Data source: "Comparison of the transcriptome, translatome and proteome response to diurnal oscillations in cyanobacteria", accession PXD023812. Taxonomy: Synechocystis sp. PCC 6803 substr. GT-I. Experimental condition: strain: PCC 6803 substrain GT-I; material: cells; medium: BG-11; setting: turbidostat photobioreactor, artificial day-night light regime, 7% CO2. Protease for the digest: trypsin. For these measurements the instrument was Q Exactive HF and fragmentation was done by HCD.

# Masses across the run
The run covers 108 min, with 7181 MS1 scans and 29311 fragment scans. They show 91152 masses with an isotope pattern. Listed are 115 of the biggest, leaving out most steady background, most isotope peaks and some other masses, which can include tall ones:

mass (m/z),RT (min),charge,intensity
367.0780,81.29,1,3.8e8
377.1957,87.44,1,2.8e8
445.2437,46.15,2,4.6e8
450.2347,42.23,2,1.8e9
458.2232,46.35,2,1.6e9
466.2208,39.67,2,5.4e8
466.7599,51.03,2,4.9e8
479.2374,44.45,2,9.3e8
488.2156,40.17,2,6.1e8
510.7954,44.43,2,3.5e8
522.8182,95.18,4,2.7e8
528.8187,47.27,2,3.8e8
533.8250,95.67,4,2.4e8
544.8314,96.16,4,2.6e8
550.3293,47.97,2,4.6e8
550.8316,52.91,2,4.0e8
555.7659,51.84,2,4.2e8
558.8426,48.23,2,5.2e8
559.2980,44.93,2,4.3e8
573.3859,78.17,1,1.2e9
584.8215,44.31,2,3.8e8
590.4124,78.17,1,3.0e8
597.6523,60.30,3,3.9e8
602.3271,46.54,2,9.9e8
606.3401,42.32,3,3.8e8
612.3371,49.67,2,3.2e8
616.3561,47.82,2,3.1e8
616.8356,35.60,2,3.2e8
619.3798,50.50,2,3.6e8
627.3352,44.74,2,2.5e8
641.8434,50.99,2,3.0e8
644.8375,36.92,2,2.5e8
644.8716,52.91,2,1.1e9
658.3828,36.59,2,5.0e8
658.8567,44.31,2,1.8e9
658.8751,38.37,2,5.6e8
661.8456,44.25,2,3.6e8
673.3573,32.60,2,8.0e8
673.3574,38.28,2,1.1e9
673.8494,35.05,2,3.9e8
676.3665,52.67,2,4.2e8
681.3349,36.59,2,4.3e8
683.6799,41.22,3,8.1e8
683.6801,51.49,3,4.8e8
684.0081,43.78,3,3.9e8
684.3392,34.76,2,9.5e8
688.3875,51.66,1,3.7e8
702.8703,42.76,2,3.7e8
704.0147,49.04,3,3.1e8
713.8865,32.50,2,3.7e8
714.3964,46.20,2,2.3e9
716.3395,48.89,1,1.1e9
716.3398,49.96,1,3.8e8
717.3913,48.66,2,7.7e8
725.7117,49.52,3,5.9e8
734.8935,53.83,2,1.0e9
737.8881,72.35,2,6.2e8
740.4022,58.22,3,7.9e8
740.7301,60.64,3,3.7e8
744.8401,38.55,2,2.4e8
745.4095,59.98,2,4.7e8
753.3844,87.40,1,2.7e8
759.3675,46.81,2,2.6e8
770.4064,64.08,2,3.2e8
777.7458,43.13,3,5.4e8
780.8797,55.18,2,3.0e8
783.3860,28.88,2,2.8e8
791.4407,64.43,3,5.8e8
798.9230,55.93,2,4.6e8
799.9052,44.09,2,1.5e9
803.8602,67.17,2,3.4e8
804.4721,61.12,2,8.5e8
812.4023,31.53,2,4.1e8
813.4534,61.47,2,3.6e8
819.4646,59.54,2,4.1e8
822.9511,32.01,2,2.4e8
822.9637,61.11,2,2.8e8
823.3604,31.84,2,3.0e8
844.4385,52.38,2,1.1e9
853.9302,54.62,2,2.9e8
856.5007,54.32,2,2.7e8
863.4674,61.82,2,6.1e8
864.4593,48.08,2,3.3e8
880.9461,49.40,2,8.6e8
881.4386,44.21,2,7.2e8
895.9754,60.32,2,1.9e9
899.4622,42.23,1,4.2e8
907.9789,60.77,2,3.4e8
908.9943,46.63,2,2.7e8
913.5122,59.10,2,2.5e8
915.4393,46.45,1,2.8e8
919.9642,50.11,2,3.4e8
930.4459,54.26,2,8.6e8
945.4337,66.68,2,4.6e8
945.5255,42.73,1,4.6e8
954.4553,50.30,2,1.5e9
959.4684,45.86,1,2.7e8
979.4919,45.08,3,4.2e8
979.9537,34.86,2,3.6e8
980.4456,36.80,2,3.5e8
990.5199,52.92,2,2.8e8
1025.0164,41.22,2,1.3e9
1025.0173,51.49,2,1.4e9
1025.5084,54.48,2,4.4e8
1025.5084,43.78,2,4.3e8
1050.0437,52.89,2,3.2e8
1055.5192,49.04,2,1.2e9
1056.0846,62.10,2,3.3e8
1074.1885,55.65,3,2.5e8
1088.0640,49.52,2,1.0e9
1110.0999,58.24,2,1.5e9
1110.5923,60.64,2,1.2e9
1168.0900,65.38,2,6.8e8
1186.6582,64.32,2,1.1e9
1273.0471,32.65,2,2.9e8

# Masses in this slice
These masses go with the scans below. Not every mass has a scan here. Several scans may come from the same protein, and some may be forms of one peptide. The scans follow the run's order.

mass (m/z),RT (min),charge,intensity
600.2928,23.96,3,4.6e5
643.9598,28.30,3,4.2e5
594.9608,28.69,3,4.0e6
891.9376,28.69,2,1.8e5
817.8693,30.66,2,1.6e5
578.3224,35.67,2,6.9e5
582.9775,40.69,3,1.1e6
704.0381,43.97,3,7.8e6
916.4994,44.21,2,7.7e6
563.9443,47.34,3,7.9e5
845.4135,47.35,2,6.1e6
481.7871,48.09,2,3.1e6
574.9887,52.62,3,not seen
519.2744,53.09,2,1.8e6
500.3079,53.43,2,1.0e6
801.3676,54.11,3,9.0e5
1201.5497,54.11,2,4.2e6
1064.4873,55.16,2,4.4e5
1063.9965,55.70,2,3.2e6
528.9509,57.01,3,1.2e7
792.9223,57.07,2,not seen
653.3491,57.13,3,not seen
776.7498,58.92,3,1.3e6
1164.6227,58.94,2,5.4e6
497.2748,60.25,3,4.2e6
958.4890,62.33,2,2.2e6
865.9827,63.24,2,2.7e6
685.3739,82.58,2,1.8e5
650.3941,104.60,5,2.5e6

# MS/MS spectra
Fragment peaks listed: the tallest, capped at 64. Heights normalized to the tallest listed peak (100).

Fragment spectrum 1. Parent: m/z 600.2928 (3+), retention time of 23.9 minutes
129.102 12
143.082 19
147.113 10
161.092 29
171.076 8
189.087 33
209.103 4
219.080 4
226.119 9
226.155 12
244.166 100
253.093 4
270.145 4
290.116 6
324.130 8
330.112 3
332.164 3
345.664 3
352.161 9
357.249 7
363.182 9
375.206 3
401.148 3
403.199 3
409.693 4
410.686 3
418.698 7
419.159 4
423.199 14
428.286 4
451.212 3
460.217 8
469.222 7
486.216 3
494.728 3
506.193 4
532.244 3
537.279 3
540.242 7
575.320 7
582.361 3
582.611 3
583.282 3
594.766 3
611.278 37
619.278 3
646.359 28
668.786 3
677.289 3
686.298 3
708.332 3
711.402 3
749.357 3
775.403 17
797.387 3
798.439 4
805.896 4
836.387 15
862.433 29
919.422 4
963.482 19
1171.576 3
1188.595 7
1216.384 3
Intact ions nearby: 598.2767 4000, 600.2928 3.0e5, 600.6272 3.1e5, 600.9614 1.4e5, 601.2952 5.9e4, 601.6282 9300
Assigned peaks:
ion	m/z
y1-H2O	129.102
y1	147.113
a2	161.092
b2-H2O	171.076
b2	189.087
int(HA)	209.103
int(AM(ox))	219.080
int(PQ)	226.119
y2-H2O	226.155
y2	244.166
int(DH)	253.093
b3-H2O	270.145
int(AM(ox)A)	290.116
int(DHA)	324.130
int(M(ox)AI)	332.164
b7-H2O^2	345.664
int(VDH)	352.161
y3	357.249
int(AM(ox)AI)	403.199
b8-H2O^2	409.693
b8^2	418.698
int(EAM(ox)A)	419.159
int(VDHA)	423.199
y4	428.286
b9-H2O^2	460.217
b9^2	469.222
b5	540.242
y5	575.320
y6-CH4SO	582.361
a6	583.282
b6	611.278
y6	646.359
b13-H2O^2	677.289
b13^2	686.298
b7	708.332
y7-CH4SO	711.402
y7	775.403
y15-NH3^2	797.387
y8-CH4SO	798.439
y15^2	805.896
b8	836.387
y8	862.433
b9-H2O	919.422
y9	963.482
y11-NH3	1171.576
y11	1188.595
Peptide: STVDHAPQTSEAM(ox)AIPK
Confidence in the match: very strong, 99%
Source protein: 47 kD protein (slr0609, P74756)

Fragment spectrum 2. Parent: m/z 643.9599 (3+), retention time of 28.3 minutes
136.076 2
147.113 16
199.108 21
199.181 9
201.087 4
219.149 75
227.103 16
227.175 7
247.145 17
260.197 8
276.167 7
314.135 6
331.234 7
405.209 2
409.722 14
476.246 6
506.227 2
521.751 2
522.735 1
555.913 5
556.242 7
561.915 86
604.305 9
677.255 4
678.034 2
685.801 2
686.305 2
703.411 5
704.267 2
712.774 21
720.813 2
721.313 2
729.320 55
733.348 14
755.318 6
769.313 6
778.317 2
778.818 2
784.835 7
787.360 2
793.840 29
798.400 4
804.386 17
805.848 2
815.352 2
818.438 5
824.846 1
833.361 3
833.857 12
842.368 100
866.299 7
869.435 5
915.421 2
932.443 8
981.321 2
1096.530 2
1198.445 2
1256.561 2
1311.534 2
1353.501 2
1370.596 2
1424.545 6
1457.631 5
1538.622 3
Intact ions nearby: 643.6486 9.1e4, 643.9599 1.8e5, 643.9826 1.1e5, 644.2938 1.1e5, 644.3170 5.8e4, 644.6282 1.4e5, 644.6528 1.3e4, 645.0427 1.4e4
Assigned peaks:
ion	m/z
immonium Y	136.076
y1	147.113
int(PE-CO)	199.108
int(EA)	201.087
a2	219.149
int(PE)	227.103
b2	247.145
y2	260.197
int(PES)	314.135
y3	331.234
y7^2	409.722
y14^3	561.915
y11^2	685.801
y11^2 iso1	686.305
y6	703.411
y12-NH3^2	720.813
y12-NH3^2 iso1	721.313
y12^2	729.320
y13-H2O^2	784.835
y13^2	793.840
y7	818.438
y14-H2O^2	833.361
y14-NH3^2	833.857
y14^2	842.368
y9	1096.530
y10	1256.561
y11	1370.596
y12	1457.631
Peptide: FVPESNC(cam)YDDRSEALK
Confidence in the match: very strong, 99%
Source protein: Bicarbonate transporter BicA (bicA, Q55415)

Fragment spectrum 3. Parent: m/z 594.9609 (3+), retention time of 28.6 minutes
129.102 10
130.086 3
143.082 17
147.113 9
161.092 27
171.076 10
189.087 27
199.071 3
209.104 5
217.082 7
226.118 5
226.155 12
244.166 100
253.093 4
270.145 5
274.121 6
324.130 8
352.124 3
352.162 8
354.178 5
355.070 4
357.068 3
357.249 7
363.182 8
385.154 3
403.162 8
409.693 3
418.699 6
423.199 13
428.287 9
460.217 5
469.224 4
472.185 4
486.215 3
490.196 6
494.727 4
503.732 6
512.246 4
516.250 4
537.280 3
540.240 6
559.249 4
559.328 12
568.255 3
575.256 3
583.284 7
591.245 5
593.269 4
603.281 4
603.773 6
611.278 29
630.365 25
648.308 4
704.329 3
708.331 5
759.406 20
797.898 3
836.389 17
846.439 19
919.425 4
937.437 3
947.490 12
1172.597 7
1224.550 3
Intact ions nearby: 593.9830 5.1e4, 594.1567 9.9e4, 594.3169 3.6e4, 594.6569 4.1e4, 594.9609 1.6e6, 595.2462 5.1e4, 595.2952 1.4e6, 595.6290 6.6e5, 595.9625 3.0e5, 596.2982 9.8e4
Relative to scan 1, the neutral mass is about 16.00 Da lighter. The peaks in common include that scan's b7, b8, b8^2, b9^2, y1, y2, y3 and y4. Moved by the same mass: that scan's y5 to 559.328, y6 to 630.365, y7 to 759.406, y8 to 846.439, y9 to 947.490.
Assigned peaks:
ion	m/z
y1-H2O	129.102
y1-NH3	130.086
y1	147.113
a2	161.092
b2-H2O	171.076
b2	189.087
int(SE-H2O)	199.071
int(HA)	209.104
int(SE)	217.082
int(PQ)	226.118
y2-H2O	226.155
y2	244.166
int(DH)	253.093
b3-H2O	270.145
int(AMA)	274.121
int(DHA)	324.130
int(VDH)	352.162
y3	357.249
int(EAMA)	403.162
b8-H2O^2	409.693
b8^2	418.699
int(VDHA)	423.199
y4	428.287
b9-H2O^2	460.217
b9^2	469.224
b10-H2O^2	503.732
a5	512.246
b5	540.240
y5	559.328
b11-H2O^2	568.255
a6	583.284
b6-H2O	593.269
b12-H2O^2	603.773
b6	611.278
y6	630.365
b7	708.331
y7	759.406
y15^2	797.898
b8	836.389
y8	846.439
b9-H2O	919.425
b9	937.437
y9	947.490
y11	1172.597
b12	1224.550
Peptide: STVDHAPQTSEAMAIPK
Confidence in the match: very strong, 99%
Source protein: 47 kD protein (slr0609, P74756)

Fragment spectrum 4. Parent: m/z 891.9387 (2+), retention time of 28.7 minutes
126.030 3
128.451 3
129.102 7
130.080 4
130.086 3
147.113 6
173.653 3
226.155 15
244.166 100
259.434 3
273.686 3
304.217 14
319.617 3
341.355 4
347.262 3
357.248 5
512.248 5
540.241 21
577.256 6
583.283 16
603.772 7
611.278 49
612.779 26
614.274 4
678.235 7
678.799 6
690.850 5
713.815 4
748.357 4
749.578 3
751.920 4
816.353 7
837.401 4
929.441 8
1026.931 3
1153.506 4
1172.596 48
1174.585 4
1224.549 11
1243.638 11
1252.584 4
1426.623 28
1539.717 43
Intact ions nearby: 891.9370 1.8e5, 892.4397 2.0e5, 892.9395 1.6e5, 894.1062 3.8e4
Same neutral mass as scan 3, at another charge and at about the same time. Recurring here: that scan's b5, b6, b12, y1, y2, y3 and y11.
Assigned peaks:
ion	m/z
y1-H2O	129.102
y1-NH3	130.086
y1	147.113
y2-H2O	226.155
y2	244.166
y3	357.248
a5	512.248
b5	540.241
b11^2	577.256
a6	583.283
b12-H2O^2	603.772
b6	611.278
b12^2	612.779
int(PQTSEA)	614.274
y13^2	690.850
b14^2	713.815
y14^2	748.357
b11	1153.506
y11	1172.596
b12	1224.549
y12	1243.638
b14	1426.623
b15	1539.717
Peptide: STVDHAPQTSEAMAIPK
Confidence in the match: very strong, 99%
Source protein: 47 kD protein (slr0609, P74756)

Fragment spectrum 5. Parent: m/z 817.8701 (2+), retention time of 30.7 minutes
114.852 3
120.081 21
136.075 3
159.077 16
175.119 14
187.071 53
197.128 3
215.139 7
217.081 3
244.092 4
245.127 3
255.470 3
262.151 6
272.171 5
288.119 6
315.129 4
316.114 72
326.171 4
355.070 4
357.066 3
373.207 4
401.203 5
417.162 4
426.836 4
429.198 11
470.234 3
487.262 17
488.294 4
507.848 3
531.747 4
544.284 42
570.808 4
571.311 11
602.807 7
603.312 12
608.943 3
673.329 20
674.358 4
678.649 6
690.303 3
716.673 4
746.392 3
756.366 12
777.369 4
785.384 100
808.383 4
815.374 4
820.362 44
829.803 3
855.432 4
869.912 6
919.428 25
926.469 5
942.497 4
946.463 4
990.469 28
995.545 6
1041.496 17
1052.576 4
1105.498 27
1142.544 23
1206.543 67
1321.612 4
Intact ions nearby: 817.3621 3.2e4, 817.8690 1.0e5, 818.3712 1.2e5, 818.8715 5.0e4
Assigned peaks:
ion	m/z
a2	159.077
y1	175.119
b2	187.071
int(IT-H2O)	197.128
int(IT)	215.139
int(TD)	217.081
y2-NH3	245.127
y2	262.151
a3	288.119
b3	316.114
a4	401.203
b4	429.198
y4-NH3	470.234
y4	487.262
y5	544.284
y6	673.329
y7-CH4SO	756.366
b8	815.374
y7	820.362
y8-CH4SO	855.432
y8	919.428
y9-CH4SO	926.469
y9	990.469
y10-CH4SO	1041.496
y10	1105.498
y11-CH4SO	1142.544
y11	1206.543
Peptide: GEEITDAVM(ox)EGPQSR
Confidence in the match: very strong, 99%
Source protein: Ornithine carbamoyltransferase (argF, Q55497)

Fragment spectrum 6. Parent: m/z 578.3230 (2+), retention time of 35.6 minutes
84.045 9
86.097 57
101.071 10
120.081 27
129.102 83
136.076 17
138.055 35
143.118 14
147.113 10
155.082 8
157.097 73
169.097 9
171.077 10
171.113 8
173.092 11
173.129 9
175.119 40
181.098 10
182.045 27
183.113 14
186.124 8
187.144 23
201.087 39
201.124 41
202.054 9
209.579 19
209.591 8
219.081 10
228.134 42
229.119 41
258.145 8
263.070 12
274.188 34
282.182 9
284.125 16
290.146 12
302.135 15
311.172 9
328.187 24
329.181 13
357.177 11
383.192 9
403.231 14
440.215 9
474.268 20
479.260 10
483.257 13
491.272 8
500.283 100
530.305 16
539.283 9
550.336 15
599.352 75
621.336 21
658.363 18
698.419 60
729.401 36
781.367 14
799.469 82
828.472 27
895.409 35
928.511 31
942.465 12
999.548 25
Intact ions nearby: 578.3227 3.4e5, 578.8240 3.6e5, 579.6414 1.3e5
Assigned peaks:
ion	m/z
immonium E-H2O	84.045
a2	129.102
int(VA-CO)	143.118
b2	157.097
int(VA)	171.113
int(AE-CO)	173.092
int(TV-CO)	173.129
y1	175.119
int(TV-H2O)	183.113
int(AE)	201.087
int(TV)	201.124
b3	228.134
int(EV)	229.119
y2	274.188
int(AET-H2O)	284.125
int(AET)	302.135
a4	329.181
b4	357.177
y3	403.231
b5-H2O	440.215
y4-NH3	483.257
y9-H2O^2	491.272
y4	500.283
b6-H2O	539.283
y5	599.352
y6	698.419
y7	799.469
y8	928.511
y9	999.548
Peptide: GVAETVVPEVR
Confidence in the match: very strong, 99%
Source protein: Photosystem II reaction center Psb28 protein (psb28, Q55356)

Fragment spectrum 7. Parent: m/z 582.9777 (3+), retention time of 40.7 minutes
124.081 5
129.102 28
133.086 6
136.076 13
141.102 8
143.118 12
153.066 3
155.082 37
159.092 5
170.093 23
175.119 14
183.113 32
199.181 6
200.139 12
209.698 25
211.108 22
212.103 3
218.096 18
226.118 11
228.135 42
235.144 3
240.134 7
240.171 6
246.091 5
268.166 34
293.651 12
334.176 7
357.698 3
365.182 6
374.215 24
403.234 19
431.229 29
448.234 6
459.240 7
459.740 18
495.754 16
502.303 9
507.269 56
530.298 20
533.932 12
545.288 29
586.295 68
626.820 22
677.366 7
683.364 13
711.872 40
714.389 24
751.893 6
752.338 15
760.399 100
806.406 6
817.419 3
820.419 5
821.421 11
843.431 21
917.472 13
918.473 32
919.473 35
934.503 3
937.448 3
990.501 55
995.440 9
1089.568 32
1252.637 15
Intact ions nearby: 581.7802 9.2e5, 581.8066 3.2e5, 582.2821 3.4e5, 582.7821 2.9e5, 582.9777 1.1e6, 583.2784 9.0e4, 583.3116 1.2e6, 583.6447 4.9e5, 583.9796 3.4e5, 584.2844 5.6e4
Assigned peaks:
ion	m/z
immonium Y	136.076
int(PG)	155.082
y1	175.119
a2	200.139
b2-NH3	211.108
int(NP)	212.103
b2	228.135
int(PGL)	268.166
y5^2	293.651
int(GLY)	334.176
y6^2	357.698
b4-NH3	365.182
y3	374.215
int(PGLY)	431.229
y8^2	495.754
y13^3	507.269
int(PGLYV)	530.298
y9^2	545.288
y5	586.295
y10^2	626.820
int(PGLYVF)	677.366
y11^2	683.364
y12^2	711.872
y6	714.389
y13-NH3^2	751.893
y13^2	760.399
y14^2	817.419
y7	843.431
y8	990.501
y9	1089.568
y10	1252.637
Peptide: INPGLYVFEKPDAQR
Confidence in the match: very strong, 99%
Source protein: 4-hydroxy-3-methylbut-2-en-1-yl diphosphate synthase (ferredoxin) (ispG, P73672)

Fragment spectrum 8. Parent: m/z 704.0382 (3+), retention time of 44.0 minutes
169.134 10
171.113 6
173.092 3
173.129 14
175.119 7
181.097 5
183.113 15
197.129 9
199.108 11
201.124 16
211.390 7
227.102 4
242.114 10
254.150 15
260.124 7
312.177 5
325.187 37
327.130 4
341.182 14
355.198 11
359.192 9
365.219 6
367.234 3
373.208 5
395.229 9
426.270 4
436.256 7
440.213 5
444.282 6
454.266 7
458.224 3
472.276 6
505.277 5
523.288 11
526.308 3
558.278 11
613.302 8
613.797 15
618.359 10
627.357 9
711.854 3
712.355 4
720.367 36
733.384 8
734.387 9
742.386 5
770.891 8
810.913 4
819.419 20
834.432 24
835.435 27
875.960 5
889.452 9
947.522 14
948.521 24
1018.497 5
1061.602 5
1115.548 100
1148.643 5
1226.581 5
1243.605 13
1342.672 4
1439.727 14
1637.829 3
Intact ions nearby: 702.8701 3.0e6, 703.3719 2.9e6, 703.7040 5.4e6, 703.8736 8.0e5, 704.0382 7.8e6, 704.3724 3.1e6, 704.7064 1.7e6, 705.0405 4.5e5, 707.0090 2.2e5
Assigned peaks:
ion	m/z
int(PV-CO)	169.134
int(PT-CO)	171.113
int(TA)	173.092
a2	173.129
y1	175.119
int(PT-H2O)	181.097
b2-H2O	183.113
int(PV)	197.129
int(PT)	199.108
b2	201.124
int(PE)	227.102
int(TAS-H2O)	242.114
b3-H2O	254.150
int(TAS)	260.124
y2	312.177
int(PVQ)	325.187
b4-H2O	341.182
b4	359.192
int(TASL)	373.208
int(PTPV)	395.229
a5	444.282
b5-H2O	454.266
b5	472.276
int(PTPVQ)	523.288
y4	526.308
y9^2	558.278
y10-H2O^2	613.302
y10-NH3^2	613.797
y5	627.357
y12-NH3^2	711.854
y12-NH3^2 iso1	712.355
y12^2	720.367
y6	742.386
y13^2	770.891
y14^2	819.419
y15^2	875.960
y7	889.452
y8	1018.497
y9	1115.548
y10-NH3	1226.581
y10	1243.605
y11	1342.672
y12	1439.727
y14	1637.829
Peptide: VTASLPTPVQPEFDTTIHR at M+1
Confidence in the match: very strong, 99%
Source protein: 4-hydroxy-3-methylbut-2-en-1-yl diphosphate synthase (ferredoxin) (ispG, P73672)

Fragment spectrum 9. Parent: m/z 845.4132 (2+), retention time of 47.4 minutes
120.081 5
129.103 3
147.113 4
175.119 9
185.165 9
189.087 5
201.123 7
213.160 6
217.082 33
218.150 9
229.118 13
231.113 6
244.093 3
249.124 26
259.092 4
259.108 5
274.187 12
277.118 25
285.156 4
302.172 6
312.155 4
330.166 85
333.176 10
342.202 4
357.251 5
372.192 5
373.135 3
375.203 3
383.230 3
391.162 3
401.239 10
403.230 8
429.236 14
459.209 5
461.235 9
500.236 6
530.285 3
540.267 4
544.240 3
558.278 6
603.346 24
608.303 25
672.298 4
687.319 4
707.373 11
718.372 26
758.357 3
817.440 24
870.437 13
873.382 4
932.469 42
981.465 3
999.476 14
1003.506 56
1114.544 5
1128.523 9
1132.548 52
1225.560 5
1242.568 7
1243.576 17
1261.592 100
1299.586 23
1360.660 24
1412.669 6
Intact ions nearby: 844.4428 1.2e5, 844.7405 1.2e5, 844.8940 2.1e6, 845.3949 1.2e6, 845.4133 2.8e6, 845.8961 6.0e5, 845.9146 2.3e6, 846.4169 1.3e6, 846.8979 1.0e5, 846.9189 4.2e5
Assigned peaks:
ion	m/z
y1	175.119
int(LV-CO)	185.165
a2	189.087
int(SL)	201.123
int(LV)	213.160
b2	217.082
int(DL)	229.118
int(EE)	259.092
y2	274.187
a3	302.172
b3-H2O	312.155
b3	330.166
int(LVE)	342.202
a4	401.239
y3	403.230
b4	429.236
a5	530.285
b5-H2O	540.267
b5	558.278
y5	603.346
b6	687.319
y6	718.372
b7	758.357
y7	817.440
b8	873.382
y8	932.469
y9	1003.506
y10-H2O	1114.544
y10	1132.548
y11-H2O	1243.576
y11	1261.592
y12	1360.660
Peptide: TDLVEEADVDSLEVR
Confidence in the match: very strong, 99%
Source protein: 47 kD protein (slr0609, P74756)
Likely co-fragmented peptide: EFLGNEEYVFQDAK (2+), giving y1 147.113, y2 218.150, b2 277.118, y3 333.176, y4 461.235, y5 608.303, y6 707.373, y7 870.437, y8 999.476, y9 1128.523, y10 1242.568, y11 1299.586, y12 1412.669

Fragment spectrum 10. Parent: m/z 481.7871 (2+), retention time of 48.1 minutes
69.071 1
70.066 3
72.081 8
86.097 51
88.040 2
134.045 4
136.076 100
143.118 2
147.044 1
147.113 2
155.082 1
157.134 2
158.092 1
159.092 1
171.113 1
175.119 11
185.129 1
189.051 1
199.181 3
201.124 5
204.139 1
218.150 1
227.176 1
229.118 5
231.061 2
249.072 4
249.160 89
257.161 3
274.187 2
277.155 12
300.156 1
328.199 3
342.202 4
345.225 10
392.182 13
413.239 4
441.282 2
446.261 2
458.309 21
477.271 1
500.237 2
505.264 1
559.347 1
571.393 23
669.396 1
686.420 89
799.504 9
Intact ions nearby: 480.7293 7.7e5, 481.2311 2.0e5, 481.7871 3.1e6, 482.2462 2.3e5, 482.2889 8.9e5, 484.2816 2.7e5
Assigned peaks:
ion	m/z
immonium V	72.081
immonium L/I	86.097
immonium D	88.040
immonium Y	136.076
int(AV-CO)	143.118
int(LA-CO)	157.134
y1-NH3	158.092
int(AV)	171.113
y1	175.119
int(LA)	185.129
int(IL-CO)	199.181
int(ID-CO)	201.124
int(IL)	227.176
int(ID)	229.118
a2	249.160
y2-NH3	257.161
y2	274.187
b2	277.155
y3-NH3	328.199
int(IDI)	342.202
y3	345.225
b3	392.182
int(DILA)	413.239
y4-NH3	441.282
y4	458.309
a4	477.271
b4	505.264
y5	571.393
y6-NH3	669.396
y6	686.420
y7	799.504
Peptide: YIDILAVR
Confidence in the match: very strong, 99%
Source protein: Ornithine carbamoyltransferase (argF, Q55497)

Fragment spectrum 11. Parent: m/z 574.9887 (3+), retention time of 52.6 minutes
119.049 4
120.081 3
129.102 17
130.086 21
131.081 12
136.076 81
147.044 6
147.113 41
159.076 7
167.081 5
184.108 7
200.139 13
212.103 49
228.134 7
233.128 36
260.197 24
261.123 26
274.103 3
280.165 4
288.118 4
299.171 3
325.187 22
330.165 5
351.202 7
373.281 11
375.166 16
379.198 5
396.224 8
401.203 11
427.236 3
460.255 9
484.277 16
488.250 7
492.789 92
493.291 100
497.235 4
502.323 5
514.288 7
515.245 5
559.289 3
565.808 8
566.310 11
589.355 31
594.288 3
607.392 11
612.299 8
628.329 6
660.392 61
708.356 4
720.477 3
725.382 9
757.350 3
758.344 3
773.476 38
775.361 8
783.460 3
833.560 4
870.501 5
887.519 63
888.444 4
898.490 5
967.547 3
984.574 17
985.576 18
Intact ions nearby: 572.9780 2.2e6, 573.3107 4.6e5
Assigned peaks:
ion	m/z
immonium F	120.081
y1-H2O	129.102
y1-NH3	130.086
a2	131.081
y1	147.113
b2	159.076
y2	260.197
b3	274.103
y3	373.281
y5	607.392
y6	720.477
y7	833.560
Peptide: SADFNNLQILPHILK
Confidence in the match: strong, 90%
Source protein: NAD(P)H-quinone oxidoreductase subunit H (ndhH, P27724)

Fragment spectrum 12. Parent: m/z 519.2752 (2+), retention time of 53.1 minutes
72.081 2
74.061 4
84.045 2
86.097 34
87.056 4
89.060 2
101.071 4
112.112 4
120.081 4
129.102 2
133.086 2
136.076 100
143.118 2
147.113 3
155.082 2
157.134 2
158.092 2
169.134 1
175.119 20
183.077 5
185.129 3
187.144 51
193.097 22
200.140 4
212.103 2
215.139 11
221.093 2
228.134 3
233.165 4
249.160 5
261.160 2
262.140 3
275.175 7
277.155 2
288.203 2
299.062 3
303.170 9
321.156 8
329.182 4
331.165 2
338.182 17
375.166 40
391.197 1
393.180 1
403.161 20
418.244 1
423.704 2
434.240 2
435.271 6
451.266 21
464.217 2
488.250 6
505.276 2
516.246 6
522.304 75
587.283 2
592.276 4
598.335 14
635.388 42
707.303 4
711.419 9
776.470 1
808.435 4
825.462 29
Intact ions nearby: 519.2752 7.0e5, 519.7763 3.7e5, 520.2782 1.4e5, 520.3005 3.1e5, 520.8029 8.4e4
Assigned peaks:
ion	m/z
a1	84.045
immonium L/I	86.097
immonium Q	101.071
immonium Y	136.076
a2	155.082
int(IA-CO)	157.134
y1-NH3	158.092
y1	175.119
b2	183.077
int(IA)	185.129
int(GY-CO)	193.097
a3	212.103
int(GY)	221.093
int(YI-CO)	249.160
int(YI)	277.155
y2-NH3	321.156
y2	338.182
a4	375.166
b4	403.161
y3-NH3	434.240
y3	451.266
a5	488.250
y4-NH3	505.276
b5	516.246
y4	522.304
b6	587.283
y5	635.388
Peptide: (pyro)-QAGYIALYR
Confidence in the match: very strong, 99%
Source protein: 4-hydroxy-3-methylbut-2-en-1-yl diphosphate synthase (ferredoxin) (ispG, P73672)

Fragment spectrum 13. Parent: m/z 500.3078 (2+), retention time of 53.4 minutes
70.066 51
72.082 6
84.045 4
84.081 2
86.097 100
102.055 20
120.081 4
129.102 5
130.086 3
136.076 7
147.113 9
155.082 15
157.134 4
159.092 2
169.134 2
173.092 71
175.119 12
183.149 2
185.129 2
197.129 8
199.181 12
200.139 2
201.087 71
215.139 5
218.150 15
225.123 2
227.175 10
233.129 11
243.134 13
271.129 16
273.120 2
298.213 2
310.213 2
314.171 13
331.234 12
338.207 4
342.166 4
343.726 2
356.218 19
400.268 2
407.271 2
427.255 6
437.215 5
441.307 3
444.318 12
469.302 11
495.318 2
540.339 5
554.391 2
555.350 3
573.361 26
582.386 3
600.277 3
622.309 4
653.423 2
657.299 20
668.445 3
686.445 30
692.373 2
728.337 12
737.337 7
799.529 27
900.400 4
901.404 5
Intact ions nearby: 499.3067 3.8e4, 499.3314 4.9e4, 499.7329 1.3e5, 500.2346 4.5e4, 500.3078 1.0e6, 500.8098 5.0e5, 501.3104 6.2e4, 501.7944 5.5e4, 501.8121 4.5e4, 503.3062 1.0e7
Assigned peaks:
ion	m/z
immonium E-H2O	84.045
immonium K-NH3	84.081
immonium L/I	86.097
immonium E	102.055
y1-H2O	129.102
y1-NH3	130.086
y1	147.113
int(LA-CO)	157.134
a2	173.092
int(LA)	185.129
int(LL-CO)	199.181
y2-H2O	200.139
b2	201.087
int(EL-CO)	215.139
y2	218.150
int(EL-H2O)	225.123
int(LL)	227.175
int(EL)	243.134
int(LLA)	298.213
b3	314.171
y3	331.234
int(ELL-H2O)	338.207
y6^2	343.726
int(ELL)	356.218
y7^2	400.268
b4	427.255
y4	444.318
int(LLEL)	469.302
y5-H2O	555.350
y5	573.361
y6	686.445
y7	799.529
Peptide: AELLELLAK
Confidence in the match: very strong, 99%
Source protein: Slr6110 protein (slr6110, Q6YRP4)

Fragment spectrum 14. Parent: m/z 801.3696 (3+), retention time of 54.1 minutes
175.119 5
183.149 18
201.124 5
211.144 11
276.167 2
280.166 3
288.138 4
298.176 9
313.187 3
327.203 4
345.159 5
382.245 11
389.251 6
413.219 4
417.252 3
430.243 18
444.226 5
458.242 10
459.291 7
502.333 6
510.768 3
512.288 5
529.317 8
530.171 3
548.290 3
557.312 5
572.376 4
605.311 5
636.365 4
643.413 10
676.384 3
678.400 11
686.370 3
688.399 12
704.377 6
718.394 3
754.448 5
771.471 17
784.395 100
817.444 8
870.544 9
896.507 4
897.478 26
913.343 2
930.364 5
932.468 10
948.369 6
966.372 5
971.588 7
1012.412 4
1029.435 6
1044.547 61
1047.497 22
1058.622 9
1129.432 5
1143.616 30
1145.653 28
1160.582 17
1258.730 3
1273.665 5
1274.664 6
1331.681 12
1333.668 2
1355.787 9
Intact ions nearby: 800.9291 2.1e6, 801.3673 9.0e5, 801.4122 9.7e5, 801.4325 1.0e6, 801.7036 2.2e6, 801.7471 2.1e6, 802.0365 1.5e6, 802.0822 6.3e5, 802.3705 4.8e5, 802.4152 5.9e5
Assigned peaks:
ion	m/z
y1	175.119
y2	276.167
y3	389.251
y4	502.333
b5-H2O	530.171
y6	688.399
y7	817.444
y8	932.468
b9-H2O	948.369
b9	966.372
y9	1047.497
b10	1129.432
y10	1160.582
y11	1273.665
y11 iso1	1274.664
Peptide: ESTDDITGM(ox)YLIDDEGEIITR
Confidence in the match: very strong, 99%
Source protein: Photosystem II reaction center Psb28 protein (psb28, Q55356)

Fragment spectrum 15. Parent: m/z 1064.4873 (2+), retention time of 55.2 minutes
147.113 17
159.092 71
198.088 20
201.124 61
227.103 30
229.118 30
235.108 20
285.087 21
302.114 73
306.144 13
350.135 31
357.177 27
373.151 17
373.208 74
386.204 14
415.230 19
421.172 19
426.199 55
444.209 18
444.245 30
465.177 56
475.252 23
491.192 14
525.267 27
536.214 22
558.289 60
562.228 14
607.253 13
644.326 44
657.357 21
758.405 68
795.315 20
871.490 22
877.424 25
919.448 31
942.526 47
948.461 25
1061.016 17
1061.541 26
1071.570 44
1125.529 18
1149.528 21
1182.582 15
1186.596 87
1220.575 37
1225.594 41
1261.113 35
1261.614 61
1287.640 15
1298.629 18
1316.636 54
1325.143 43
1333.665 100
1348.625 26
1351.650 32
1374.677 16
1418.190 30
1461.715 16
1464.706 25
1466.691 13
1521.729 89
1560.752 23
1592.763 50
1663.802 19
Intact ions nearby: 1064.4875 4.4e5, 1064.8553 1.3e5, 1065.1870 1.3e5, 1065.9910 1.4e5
Assigned peaks:
ion	m/z
y1	147.113
immonium W	159.092
int(TV)	201.124
int(PE)	227.103
int(YA)	235.108
b2	302.114
int(YAA)	306.144
int(DYA)	350.135
y3	373.208
int(TVNA)	386.204
int(DYAA)	421.172
y4	444.245
b3	465.177
b4	536.214
y5	558.289
b5	607.253
y6	657.357
y7	758.405
b7	795.315
y8	871.490
y9	942.526
y10	1071.570
y11	1186.596
y12-NH3	1316.636
y12	1333.665
y13	1464.706
y14	1521.729
y15	1592.763
y16	1663.802
Peptide: WDYAAGMFN(deam)EAITVNAPEK
Confidence in the match: very strong, 99%
Source protein: NAD(P)H-quinone oxidoreductase subunit H (ndhH, P27724)

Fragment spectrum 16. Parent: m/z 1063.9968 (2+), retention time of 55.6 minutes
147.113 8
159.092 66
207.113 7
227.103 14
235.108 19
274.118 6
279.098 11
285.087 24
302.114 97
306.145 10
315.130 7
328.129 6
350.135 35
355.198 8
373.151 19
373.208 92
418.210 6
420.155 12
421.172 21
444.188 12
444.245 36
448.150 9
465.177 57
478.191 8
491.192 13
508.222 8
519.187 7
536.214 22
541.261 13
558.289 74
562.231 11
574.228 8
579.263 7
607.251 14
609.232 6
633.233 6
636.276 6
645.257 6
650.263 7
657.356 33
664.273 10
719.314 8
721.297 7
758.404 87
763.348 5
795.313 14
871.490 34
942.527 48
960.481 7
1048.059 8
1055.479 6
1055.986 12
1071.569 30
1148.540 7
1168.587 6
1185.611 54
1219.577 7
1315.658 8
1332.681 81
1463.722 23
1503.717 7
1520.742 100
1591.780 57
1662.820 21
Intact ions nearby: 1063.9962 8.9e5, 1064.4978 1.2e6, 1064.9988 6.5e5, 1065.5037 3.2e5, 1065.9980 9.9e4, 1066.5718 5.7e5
Against scan 15, the neutral mass is about 0.98 Da lighter. Recurring here: that scan's y3, y4, y5, y6, y7, y8, y9 and y10. Moved by the same mass: that scan's y11 to 1185.611, y12 to 1332.681, y13 to 1463.722, y14 to 1520.742, y15 to 1591.780.
Assigned peaks:
ion	m/z
y1	147.113
immonium W	159.092
int(YA-CO)	207.113
int(PE)	227.103
int(YA)	235.108
a2	274.118
int(DY)	279.098
b2	302.114
int(YAA)	306.145
int(NEA)	315.130
int(DYA)	350.135
y3-H2O	355.198
y3	373.208
int(DYAA)	421.172
y4	444.245
b3	465.177
a4	508.222
b4	536.214
y5-NH3	541.261
y5	558.289
b5	607.251
a6	636.276
y6	657.356
b6	664.273
y7	758.404
b7	795.313
y8	871.490
y9	942.527
prec-NH3^2	1055.479
prec-NH3^2 iso1	1055.986
y10	1071.569
y11-NH3	1168.587
y11	1185.611
y12-NH3	1315.658
y12	1332.681
y13	1463.722
y14-NH3	1503.717
y14	1520.742
y15	1591.780
y16	1662.820
Peptide: WDYAAGMFNEAITVNAPEK
Confidence in the match: very strong, 99%
Source protein: NAD(P)H-quinone oxidoreductase subunit H (ndhH, P27724)

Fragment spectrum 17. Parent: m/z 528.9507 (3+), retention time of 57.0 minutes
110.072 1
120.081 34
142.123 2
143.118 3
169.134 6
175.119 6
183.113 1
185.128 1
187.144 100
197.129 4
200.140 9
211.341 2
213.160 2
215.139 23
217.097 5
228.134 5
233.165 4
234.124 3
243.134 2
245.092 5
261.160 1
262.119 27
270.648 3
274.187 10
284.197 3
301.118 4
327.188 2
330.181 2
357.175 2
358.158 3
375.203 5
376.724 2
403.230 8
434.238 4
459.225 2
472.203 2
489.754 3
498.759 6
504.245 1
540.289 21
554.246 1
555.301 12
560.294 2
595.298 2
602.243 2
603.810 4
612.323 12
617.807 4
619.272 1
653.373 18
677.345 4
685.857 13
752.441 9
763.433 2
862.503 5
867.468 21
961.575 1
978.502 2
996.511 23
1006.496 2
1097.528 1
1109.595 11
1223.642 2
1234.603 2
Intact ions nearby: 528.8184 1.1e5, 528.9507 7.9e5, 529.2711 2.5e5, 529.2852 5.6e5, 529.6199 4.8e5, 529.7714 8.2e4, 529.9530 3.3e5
Assigned peaks:
ion	m/z
immonium H	110.072
immonium F	120.081
y1	175.119
a2	187.144
b2-H2O	197.129
int(NL-CO)	200.140
int(VL)	213.160
b2	215.139
int(NL)	228.134
int(LF-CO)	233.165
int(FN-CO)	234.124
int(LE)	243.134
int(LF)	261.160
int(FN)	262.119
y4^2	270.648
y2	274.187
y5^2	327.188
int(NLE)	357.175
int(LED)	358.158
int(LFN)	375.203
y6^2	376.724
y3	403.230
y7^2	434.238
b4-NH3	459.225
int(NLED)	472.203
y8-H2O^2	489.754
y8^2	498.759
int(FNLE)	504.245
y4	540.289
y9^2	555.301
y10-NH3^2	603.810
y10^2	612.323
y5	653.373
y11-NH3^2	677.345
y11^2	685.857
y6	752.441
y7	867.468
y8-H2O	978.502
y8	996.511
y9	1109.595
y10	1223.642
Peptide: TLFNLEDVLHEVR
Confidence in the match: very strong, 99%
Source protein: 4-hydroxy-3-methylbut-2-en-1-yl diphosphate synthase (ferredoxin) (ispG, P73672)

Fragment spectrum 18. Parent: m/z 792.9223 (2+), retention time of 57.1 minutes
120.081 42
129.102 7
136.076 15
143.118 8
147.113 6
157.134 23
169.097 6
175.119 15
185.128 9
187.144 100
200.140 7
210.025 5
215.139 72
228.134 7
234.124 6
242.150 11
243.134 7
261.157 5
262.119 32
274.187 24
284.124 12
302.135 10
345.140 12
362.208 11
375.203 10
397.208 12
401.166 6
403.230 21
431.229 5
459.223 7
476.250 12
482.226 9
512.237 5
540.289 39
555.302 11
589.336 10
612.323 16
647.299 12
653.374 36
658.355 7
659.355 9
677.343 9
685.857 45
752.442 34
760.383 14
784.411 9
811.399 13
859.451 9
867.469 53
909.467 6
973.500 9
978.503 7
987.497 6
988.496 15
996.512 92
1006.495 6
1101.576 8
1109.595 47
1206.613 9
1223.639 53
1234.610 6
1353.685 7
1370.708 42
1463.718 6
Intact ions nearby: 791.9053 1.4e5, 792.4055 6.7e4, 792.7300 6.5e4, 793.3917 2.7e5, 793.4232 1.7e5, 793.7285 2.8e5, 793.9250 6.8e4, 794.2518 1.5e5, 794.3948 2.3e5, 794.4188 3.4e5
Same neutral mass as scan 17, in a different charge state and at about the same time. Recurring here: that scan's y6, y7, y8, y9, y9^2, y10, y10^2 and y11^2.
Assigned peaks:
ion	m/z
immonium F	120.081
y1	175.119
a2	187.144
int(NL-CO)	200.140
b2	215.139
int(NL)	228.134
int(FN-CO)	234.124
int(LE)	243.134
int(FN)	262.119
y2	274.187
b3	362.208
int(LFN)	375.203
y3	403.230
b4-NH3	459.223
b4	476.250
y4	540.289
y9^2	555.302
b5	589.336
y10^2	612.323
y5	653.374
y11-NH3^2	677.343
y11^2	685.857
y6	752.442
prec-NH3^2	784.411
y7	867.469
y8-H2O	978.503
y8	996.512
y9	1109.595
y10-NH3	1206.613
y10	1223.639
y11-NH3	1353.685
y11	1370.708
Peptide: TLFNLEDVLHEVR
Confidence in the match: very strong, 99%
Source protein: 4-hydroxy-3-methylbut-2-en-1-yl diphosphate synthase (ferredoxin) (ispG, P73672)
Likely co-fragmented peptide: EATLPAIDDSYTLEVIEQENK (3+), giving y1 147.113, y2 261.157, b3 302.135, y5 647.299, y6 760.383, y7 859.451, y8 988.496, y9 1101.576

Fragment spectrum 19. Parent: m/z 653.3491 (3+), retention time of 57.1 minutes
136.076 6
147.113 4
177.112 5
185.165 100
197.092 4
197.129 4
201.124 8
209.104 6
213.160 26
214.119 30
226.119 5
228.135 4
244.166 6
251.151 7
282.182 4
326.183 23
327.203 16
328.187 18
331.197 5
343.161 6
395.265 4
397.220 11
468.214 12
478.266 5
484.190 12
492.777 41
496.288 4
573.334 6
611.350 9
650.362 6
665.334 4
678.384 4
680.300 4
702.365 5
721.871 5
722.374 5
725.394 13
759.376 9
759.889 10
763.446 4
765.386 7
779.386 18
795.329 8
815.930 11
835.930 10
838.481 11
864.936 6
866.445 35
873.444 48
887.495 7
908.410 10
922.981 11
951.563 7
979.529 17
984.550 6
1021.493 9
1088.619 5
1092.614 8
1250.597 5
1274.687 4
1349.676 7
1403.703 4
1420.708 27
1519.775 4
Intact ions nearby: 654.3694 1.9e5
Assigned peaks:
ion	m/z
a2	185.165
int(AH)	209.104
b2	213.160
int(LN)	228.135
int(HL)	251.151
y3	326.183
b3	328.187
int(DLN)	343.161
y4	397.220
y5	496.288
y13^2	702.365
y7	725.394
y15^2	815.930
y8	838.481
y16-NH3^2	864.936
y16^2	873.444
y17^2	922.981
y9	951.563
y10	1088.619
y12	1274.687
Peptide: LVDLNEGEHLITQVAHLG
Confidence in the match: very strong, 99%
Source protein: DNA topoisomerase 4 subunit A (parC, P73077)

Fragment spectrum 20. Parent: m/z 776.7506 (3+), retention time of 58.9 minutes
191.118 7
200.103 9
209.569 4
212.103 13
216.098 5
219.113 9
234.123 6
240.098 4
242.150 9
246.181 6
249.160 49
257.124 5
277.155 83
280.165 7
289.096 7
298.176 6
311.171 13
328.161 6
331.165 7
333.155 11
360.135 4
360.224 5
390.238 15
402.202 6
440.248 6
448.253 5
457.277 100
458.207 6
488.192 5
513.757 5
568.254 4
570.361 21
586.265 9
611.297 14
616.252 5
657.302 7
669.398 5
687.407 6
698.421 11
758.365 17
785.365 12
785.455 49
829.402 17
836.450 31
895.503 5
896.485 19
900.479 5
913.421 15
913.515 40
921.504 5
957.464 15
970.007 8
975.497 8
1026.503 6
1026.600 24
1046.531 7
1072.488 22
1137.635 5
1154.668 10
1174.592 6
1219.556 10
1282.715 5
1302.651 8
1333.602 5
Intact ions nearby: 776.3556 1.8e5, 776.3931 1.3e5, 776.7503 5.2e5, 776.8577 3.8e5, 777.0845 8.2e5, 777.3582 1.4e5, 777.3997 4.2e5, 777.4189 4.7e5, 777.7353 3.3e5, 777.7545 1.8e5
Assigned peaks:
ion	m/z
int(AQ)	200.103
int(PN)	212.103
int(QS)	216.098
int(QL)	242.150
y2	246.181
a2	249.160
int(QQ)	257.124
b2	277.155
int(LPS-H2O)	280.165
int(C(cam)GA)	289.096
int(LPS)	298.176
int(PNV)	311.171
int(AQQ)	328.161
int(C(cam)GAA)	360.135
y3	360.224
b3	390.238
y4-NH3	440.248
y8-H2O^2	448.253
y4	457.277
int(PSIC(cam))	458.207
y5	570.361
int(PSIC(cam)GA)	586.265
b6-H2O	669.398
b6	687.407
y6	698.421
y7	785.455
y8-H2O	895.503
y8-NH3	896.485
y8	913.515
y18^2	970.007
b9	975.497
y9	1026.600
b10	1046.531
y10-NH3	1137.635
b11	1174.592
y11	1282.715
b12	1302.651
Peptide: YLLPSIC(cam)GAAQQLQSQLPNVK
Confidence in the match: very strong, 99%
Source protein: Lipid-A-disaccharide synthase (lpxB, Q57310)

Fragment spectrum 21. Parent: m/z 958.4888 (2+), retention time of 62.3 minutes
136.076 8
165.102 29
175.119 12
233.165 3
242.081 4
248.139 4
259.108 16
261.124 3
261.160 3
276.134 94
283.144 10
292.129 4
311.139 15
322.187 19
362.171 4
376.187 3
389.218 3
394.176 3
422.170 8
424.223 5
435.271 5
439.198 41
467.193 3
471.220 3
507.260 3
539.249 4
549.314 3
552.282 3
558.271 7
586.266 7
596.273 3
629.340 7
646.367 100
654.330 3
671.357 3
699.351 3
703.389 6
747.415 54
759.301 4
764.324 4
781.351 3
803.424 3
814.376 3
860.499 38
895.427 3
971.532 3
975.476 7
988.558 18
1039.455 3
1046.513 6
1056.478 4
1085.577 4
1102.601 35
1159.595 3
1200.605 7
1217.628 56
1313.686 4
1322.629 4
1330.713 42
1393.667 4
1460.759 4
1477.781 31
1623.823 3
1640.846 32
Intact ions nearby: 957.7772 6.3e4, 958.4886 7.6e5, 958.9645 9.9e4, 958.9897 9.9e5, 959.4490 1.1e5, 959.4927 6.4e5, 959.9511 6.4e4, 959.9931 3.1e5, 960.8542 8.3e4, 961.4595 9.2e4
Assigned peaks:
ion	m/z
immonium Y	136.076
y1	175.119
int(FL-CO)	233.165
a2	248.139
b2-NH3	259.108
int(FL)	261.160
b2	276.134
int(YF-CO)	283.144
int(QY)	292.129
int(YF)	311.139
y2	322.187
int(FLD)	376.187
b3-NH3	422.170
int(YFL)	424.223
y3	435.271
b3	439.198
int(LDNQ)	471.220
int(YFLD)	539.249
y4	549.314
int(QYFL)	552.282
a4	558.271
b4	586.266
y5-NH3	629.340
y5	646.367
a5	671.357
b5	699.351
y6	747.415
b6	814.376
y7	860.499
y8-NH3	971.532
y8	988.558
b8-NH3	1039.455
b8	1056.478
y9-NH3	1085.577
y9	1102.601
y10-NH3	1200.605
y10	1217.628
y11-NH3	1313.686
y11	1330.713
y12-NH3	1460.759
y12	1477.781
y13-NH3	1623.823
y13	1640.846
Peptide: FQYFLDNQLTPNIFR
Confidence in the match: very strong, 99%
Source protein: 47 kD protein (slr0609, P74756)

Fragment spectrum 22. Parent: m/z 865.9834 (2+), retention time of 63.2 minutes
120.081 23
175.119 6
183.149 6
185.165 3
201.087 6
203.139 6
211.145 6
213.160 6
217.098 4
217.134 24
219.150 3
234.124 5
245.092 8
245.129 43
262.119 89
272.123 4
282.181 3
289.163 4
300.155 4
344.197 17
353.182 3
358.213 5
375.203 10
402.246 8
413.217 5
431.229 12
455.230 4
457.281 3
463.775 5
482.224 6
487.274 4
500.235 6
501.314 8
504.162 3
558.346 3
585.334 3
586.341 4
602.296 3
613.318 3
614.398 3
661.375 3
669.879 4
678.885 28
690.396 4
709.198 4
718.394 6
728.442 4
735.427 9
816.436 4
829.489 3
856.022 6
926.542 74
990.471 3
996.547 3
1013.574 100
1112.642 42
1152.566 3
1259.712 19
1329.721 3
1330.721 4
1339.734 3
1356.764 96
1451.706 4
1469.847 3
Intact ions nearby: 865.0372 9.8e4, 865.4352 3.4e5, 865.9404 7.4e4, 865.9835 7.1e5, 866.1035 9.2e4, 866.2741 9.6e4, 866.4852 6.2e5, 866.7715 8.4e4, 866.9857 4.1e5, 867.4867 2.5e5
Assigned peaks:
ion	m/z
immonium F	120.081
y1	175.119
int(LP-CO)	183.149
int(IV-CO)	185.165
int(LP)	211.145
int(IV)	213.160
int(PF-CO)	217.134
a2	234.124
b2-NH3	245.092
int(PF)	245.129
b2	262.119
y2	289.163
int(PFV)	344.197
int(LPF)	358.213
b3	375.203
y3	402.246
int(PFVS)	431.229
b4-NH3	455.230
int(LPFV)	457.281
y8^2	463.775
y4	501.314
b5-NH3	602.296
y5	614.398
y12-H2O^2	669.879
y12^2	678.885
a6	690.396
b6	718.394
y6	728.442
y13^2	735.427
y7	829.489
y8	926.542
y9-NH3	996.547
y9	1013.574
y10	1112.642
y11	1259.712
b12	1329.721
b12 iso1	1330.721
y12-NH3	1339.734
y12	1356.764
y13	1469.847
Peptide: FNLPFVSPTNIVLNR
Confidence in the match: very strong, 99%
Source protein: Lipid-A-disaccharide synthase (lpxB, Q57310)

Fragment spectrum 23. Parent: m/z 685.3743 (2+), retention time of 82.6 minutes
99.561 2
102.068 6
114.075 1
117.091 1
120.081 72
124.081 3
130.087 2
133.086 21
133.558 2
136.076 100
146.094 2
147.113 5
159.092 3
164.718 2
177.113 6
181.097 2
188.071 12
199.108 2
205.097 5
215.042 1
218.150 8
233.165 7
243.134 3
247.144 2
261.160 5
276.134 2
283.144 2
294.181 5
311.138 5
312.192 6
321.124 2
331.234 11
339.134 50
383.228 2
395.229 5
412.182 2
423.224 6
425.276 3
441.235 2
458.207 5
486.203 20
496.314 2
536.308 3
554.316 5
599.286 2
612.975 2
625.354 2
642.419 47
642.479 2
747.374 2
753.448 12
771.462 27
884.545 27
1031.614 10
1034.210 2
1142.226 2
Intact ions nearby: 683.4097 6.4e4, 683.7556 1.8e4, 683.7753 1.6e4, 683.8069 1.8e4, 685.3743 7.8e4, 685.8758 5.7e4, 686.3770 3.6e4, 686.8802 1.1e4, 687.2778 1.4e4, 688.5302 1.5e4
Assigned peaks:
ion	m/z
immonium F	120.081
y1-NH3	130.087
immonium Y	136.076
y1	147.113
int(PT-H2O)	181.097
int(PT)	199.108
y2	218.150
int(FL-CO)	233.165
int(LE)	243.134
int(FL)	261.160
int(PTI-H2O)	294.181
a2	311.138
int(PTI)	312.192
b2-H2O	321.124
y3	331.234
b2	339.134
int(PTIL)	425.276
int(LEPT)	441.235
a3	458.207
b3	486.203
int(PTILA)	496.314
b4	599.286
y6	642.419
y7-H2O	753.448
y7	771.462
y8	884.545
y9	1031.614
Peptide: (fo)-FYFLEPTILAK
Confidence in the match: strong, 85%
Competing matches: other (very weak, 15%)
Source protein: Photosystem II reaction center Psb28 protein (psb28, Q55356)

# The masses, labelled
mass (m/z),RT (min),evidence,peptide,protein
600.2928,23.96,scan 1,STVDHAPQTSEAM(ox)AIPK,47 kD protein (P74756)
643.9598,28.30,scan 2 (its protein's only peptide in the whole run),FVPESNC(cam)YDDRSEALK,bicA (rests on one peptide)
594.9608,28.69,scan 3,STVDHAPQTSEAMAIPK,47 kD protein (P74756)
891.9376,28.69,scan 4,STVDHAPQTSEAMAIPK,47 kD protein (P74756)
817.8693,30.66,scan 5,GEEITDAVM(ox)EGPQSR,argF
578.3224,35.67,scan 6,GVAETVVPEVR,psb28
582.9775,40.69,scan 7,INPGLYVFEKPDAQR,ispG
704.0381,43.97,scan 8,VTASLPTPVQPEFDTTIHR at M+1,ispG
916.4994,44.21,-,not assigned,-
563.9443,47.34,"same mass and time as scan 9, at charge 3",TDLVEEADVDSLEVR,47 kD protein (P74756)
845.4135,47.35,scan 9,TDLVEEADVDSLEVR,47 kD protein (P74756)
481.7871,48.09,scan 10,YIDILAVR,argF
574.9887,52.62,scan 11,SADFNNLQILPHILK,ndhH
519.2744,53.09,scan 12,(pyro)-QAGYIALYR,ispG
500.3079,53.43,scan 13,AELLELLAK,Slr6110 protein (Q6YRP4)
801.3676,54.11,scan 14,ESTDDITGM(ox)YLIDDEGEIITR,psb28
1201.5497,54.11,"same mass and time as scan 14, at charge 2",ESTDDITGM(ox)YLIDDEGEIITR,psb28
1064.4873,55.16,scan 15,WDYAAGMFN(deam)EAITVNAPEK,ndhH
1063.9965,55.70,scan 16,WDYAAGMFNEAITVNAPEK,ndhH
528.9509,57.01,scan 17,TLFNLEDVLHEVR,ispG
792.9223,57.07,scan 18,TLFNLEDVLHEVR,ispG
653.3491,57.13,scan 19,LVDLNEGEHLITQVAHLG,parC
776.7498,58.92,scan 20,YLLPSIC(cam)GAAQQLQSQLPNVK,lpxB
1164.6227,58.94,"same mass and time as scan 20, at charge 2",YLLPSIC(cam)GAAQQLQSQLPNVK,lpxB
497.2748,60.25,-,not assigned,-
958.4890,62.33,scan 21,FQYFLDNQLTPNIFR,47 kD protein (P74756)
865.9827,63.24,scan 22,FNLPFVSPTNIVLNR,lpxB
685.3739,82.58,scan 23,(fo)-FYFLEPTILAK,psb28
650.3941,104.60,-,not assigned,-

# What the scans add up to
- Scans 1, 3, 4, 9 and 21: 3 peptides of 47 kD protein (slr0609, P74756). These scans cover residues 2-18, 172-186 and 297-311 of its 383 residues.
- Scans 5 and 10: 2 peptides of Ornithine carbamoyltransferase (argF, Q55497). These scans cover residues 97-104 and 271-285 of its 308 residues.
- Scans 6, 14 and 23: 3 peptides of Photosystem II reaction center Psb28 protein (psb28, Q55356). These scans cover residues 9-19 and 33-64 of its 112 residues.
- Scans 7, 8, 12, 17 and 18: 4 peptides of 4-hydroxy-3-methylbut-2-en-1-yl diphosphate synthase (ferredoxin) (ispG, P73672). These scans cover residues 2-20, 123-137, 318-330 and 365-373 of its 403 residues.
- Scans 11, 15 and 16: 2 peptides of NAD(P)H-quinone oxidoreductase subunit H (ndhH, P27724). These scans cover residues 70-88 and 357-371 of its 394 residues.
- Scans 20 and 22: 2 peptides of Lipid-A-disaccharide synthase (lpxB, Q57310). These scans cover residues 210-230 and 311-325 of its 394 residues.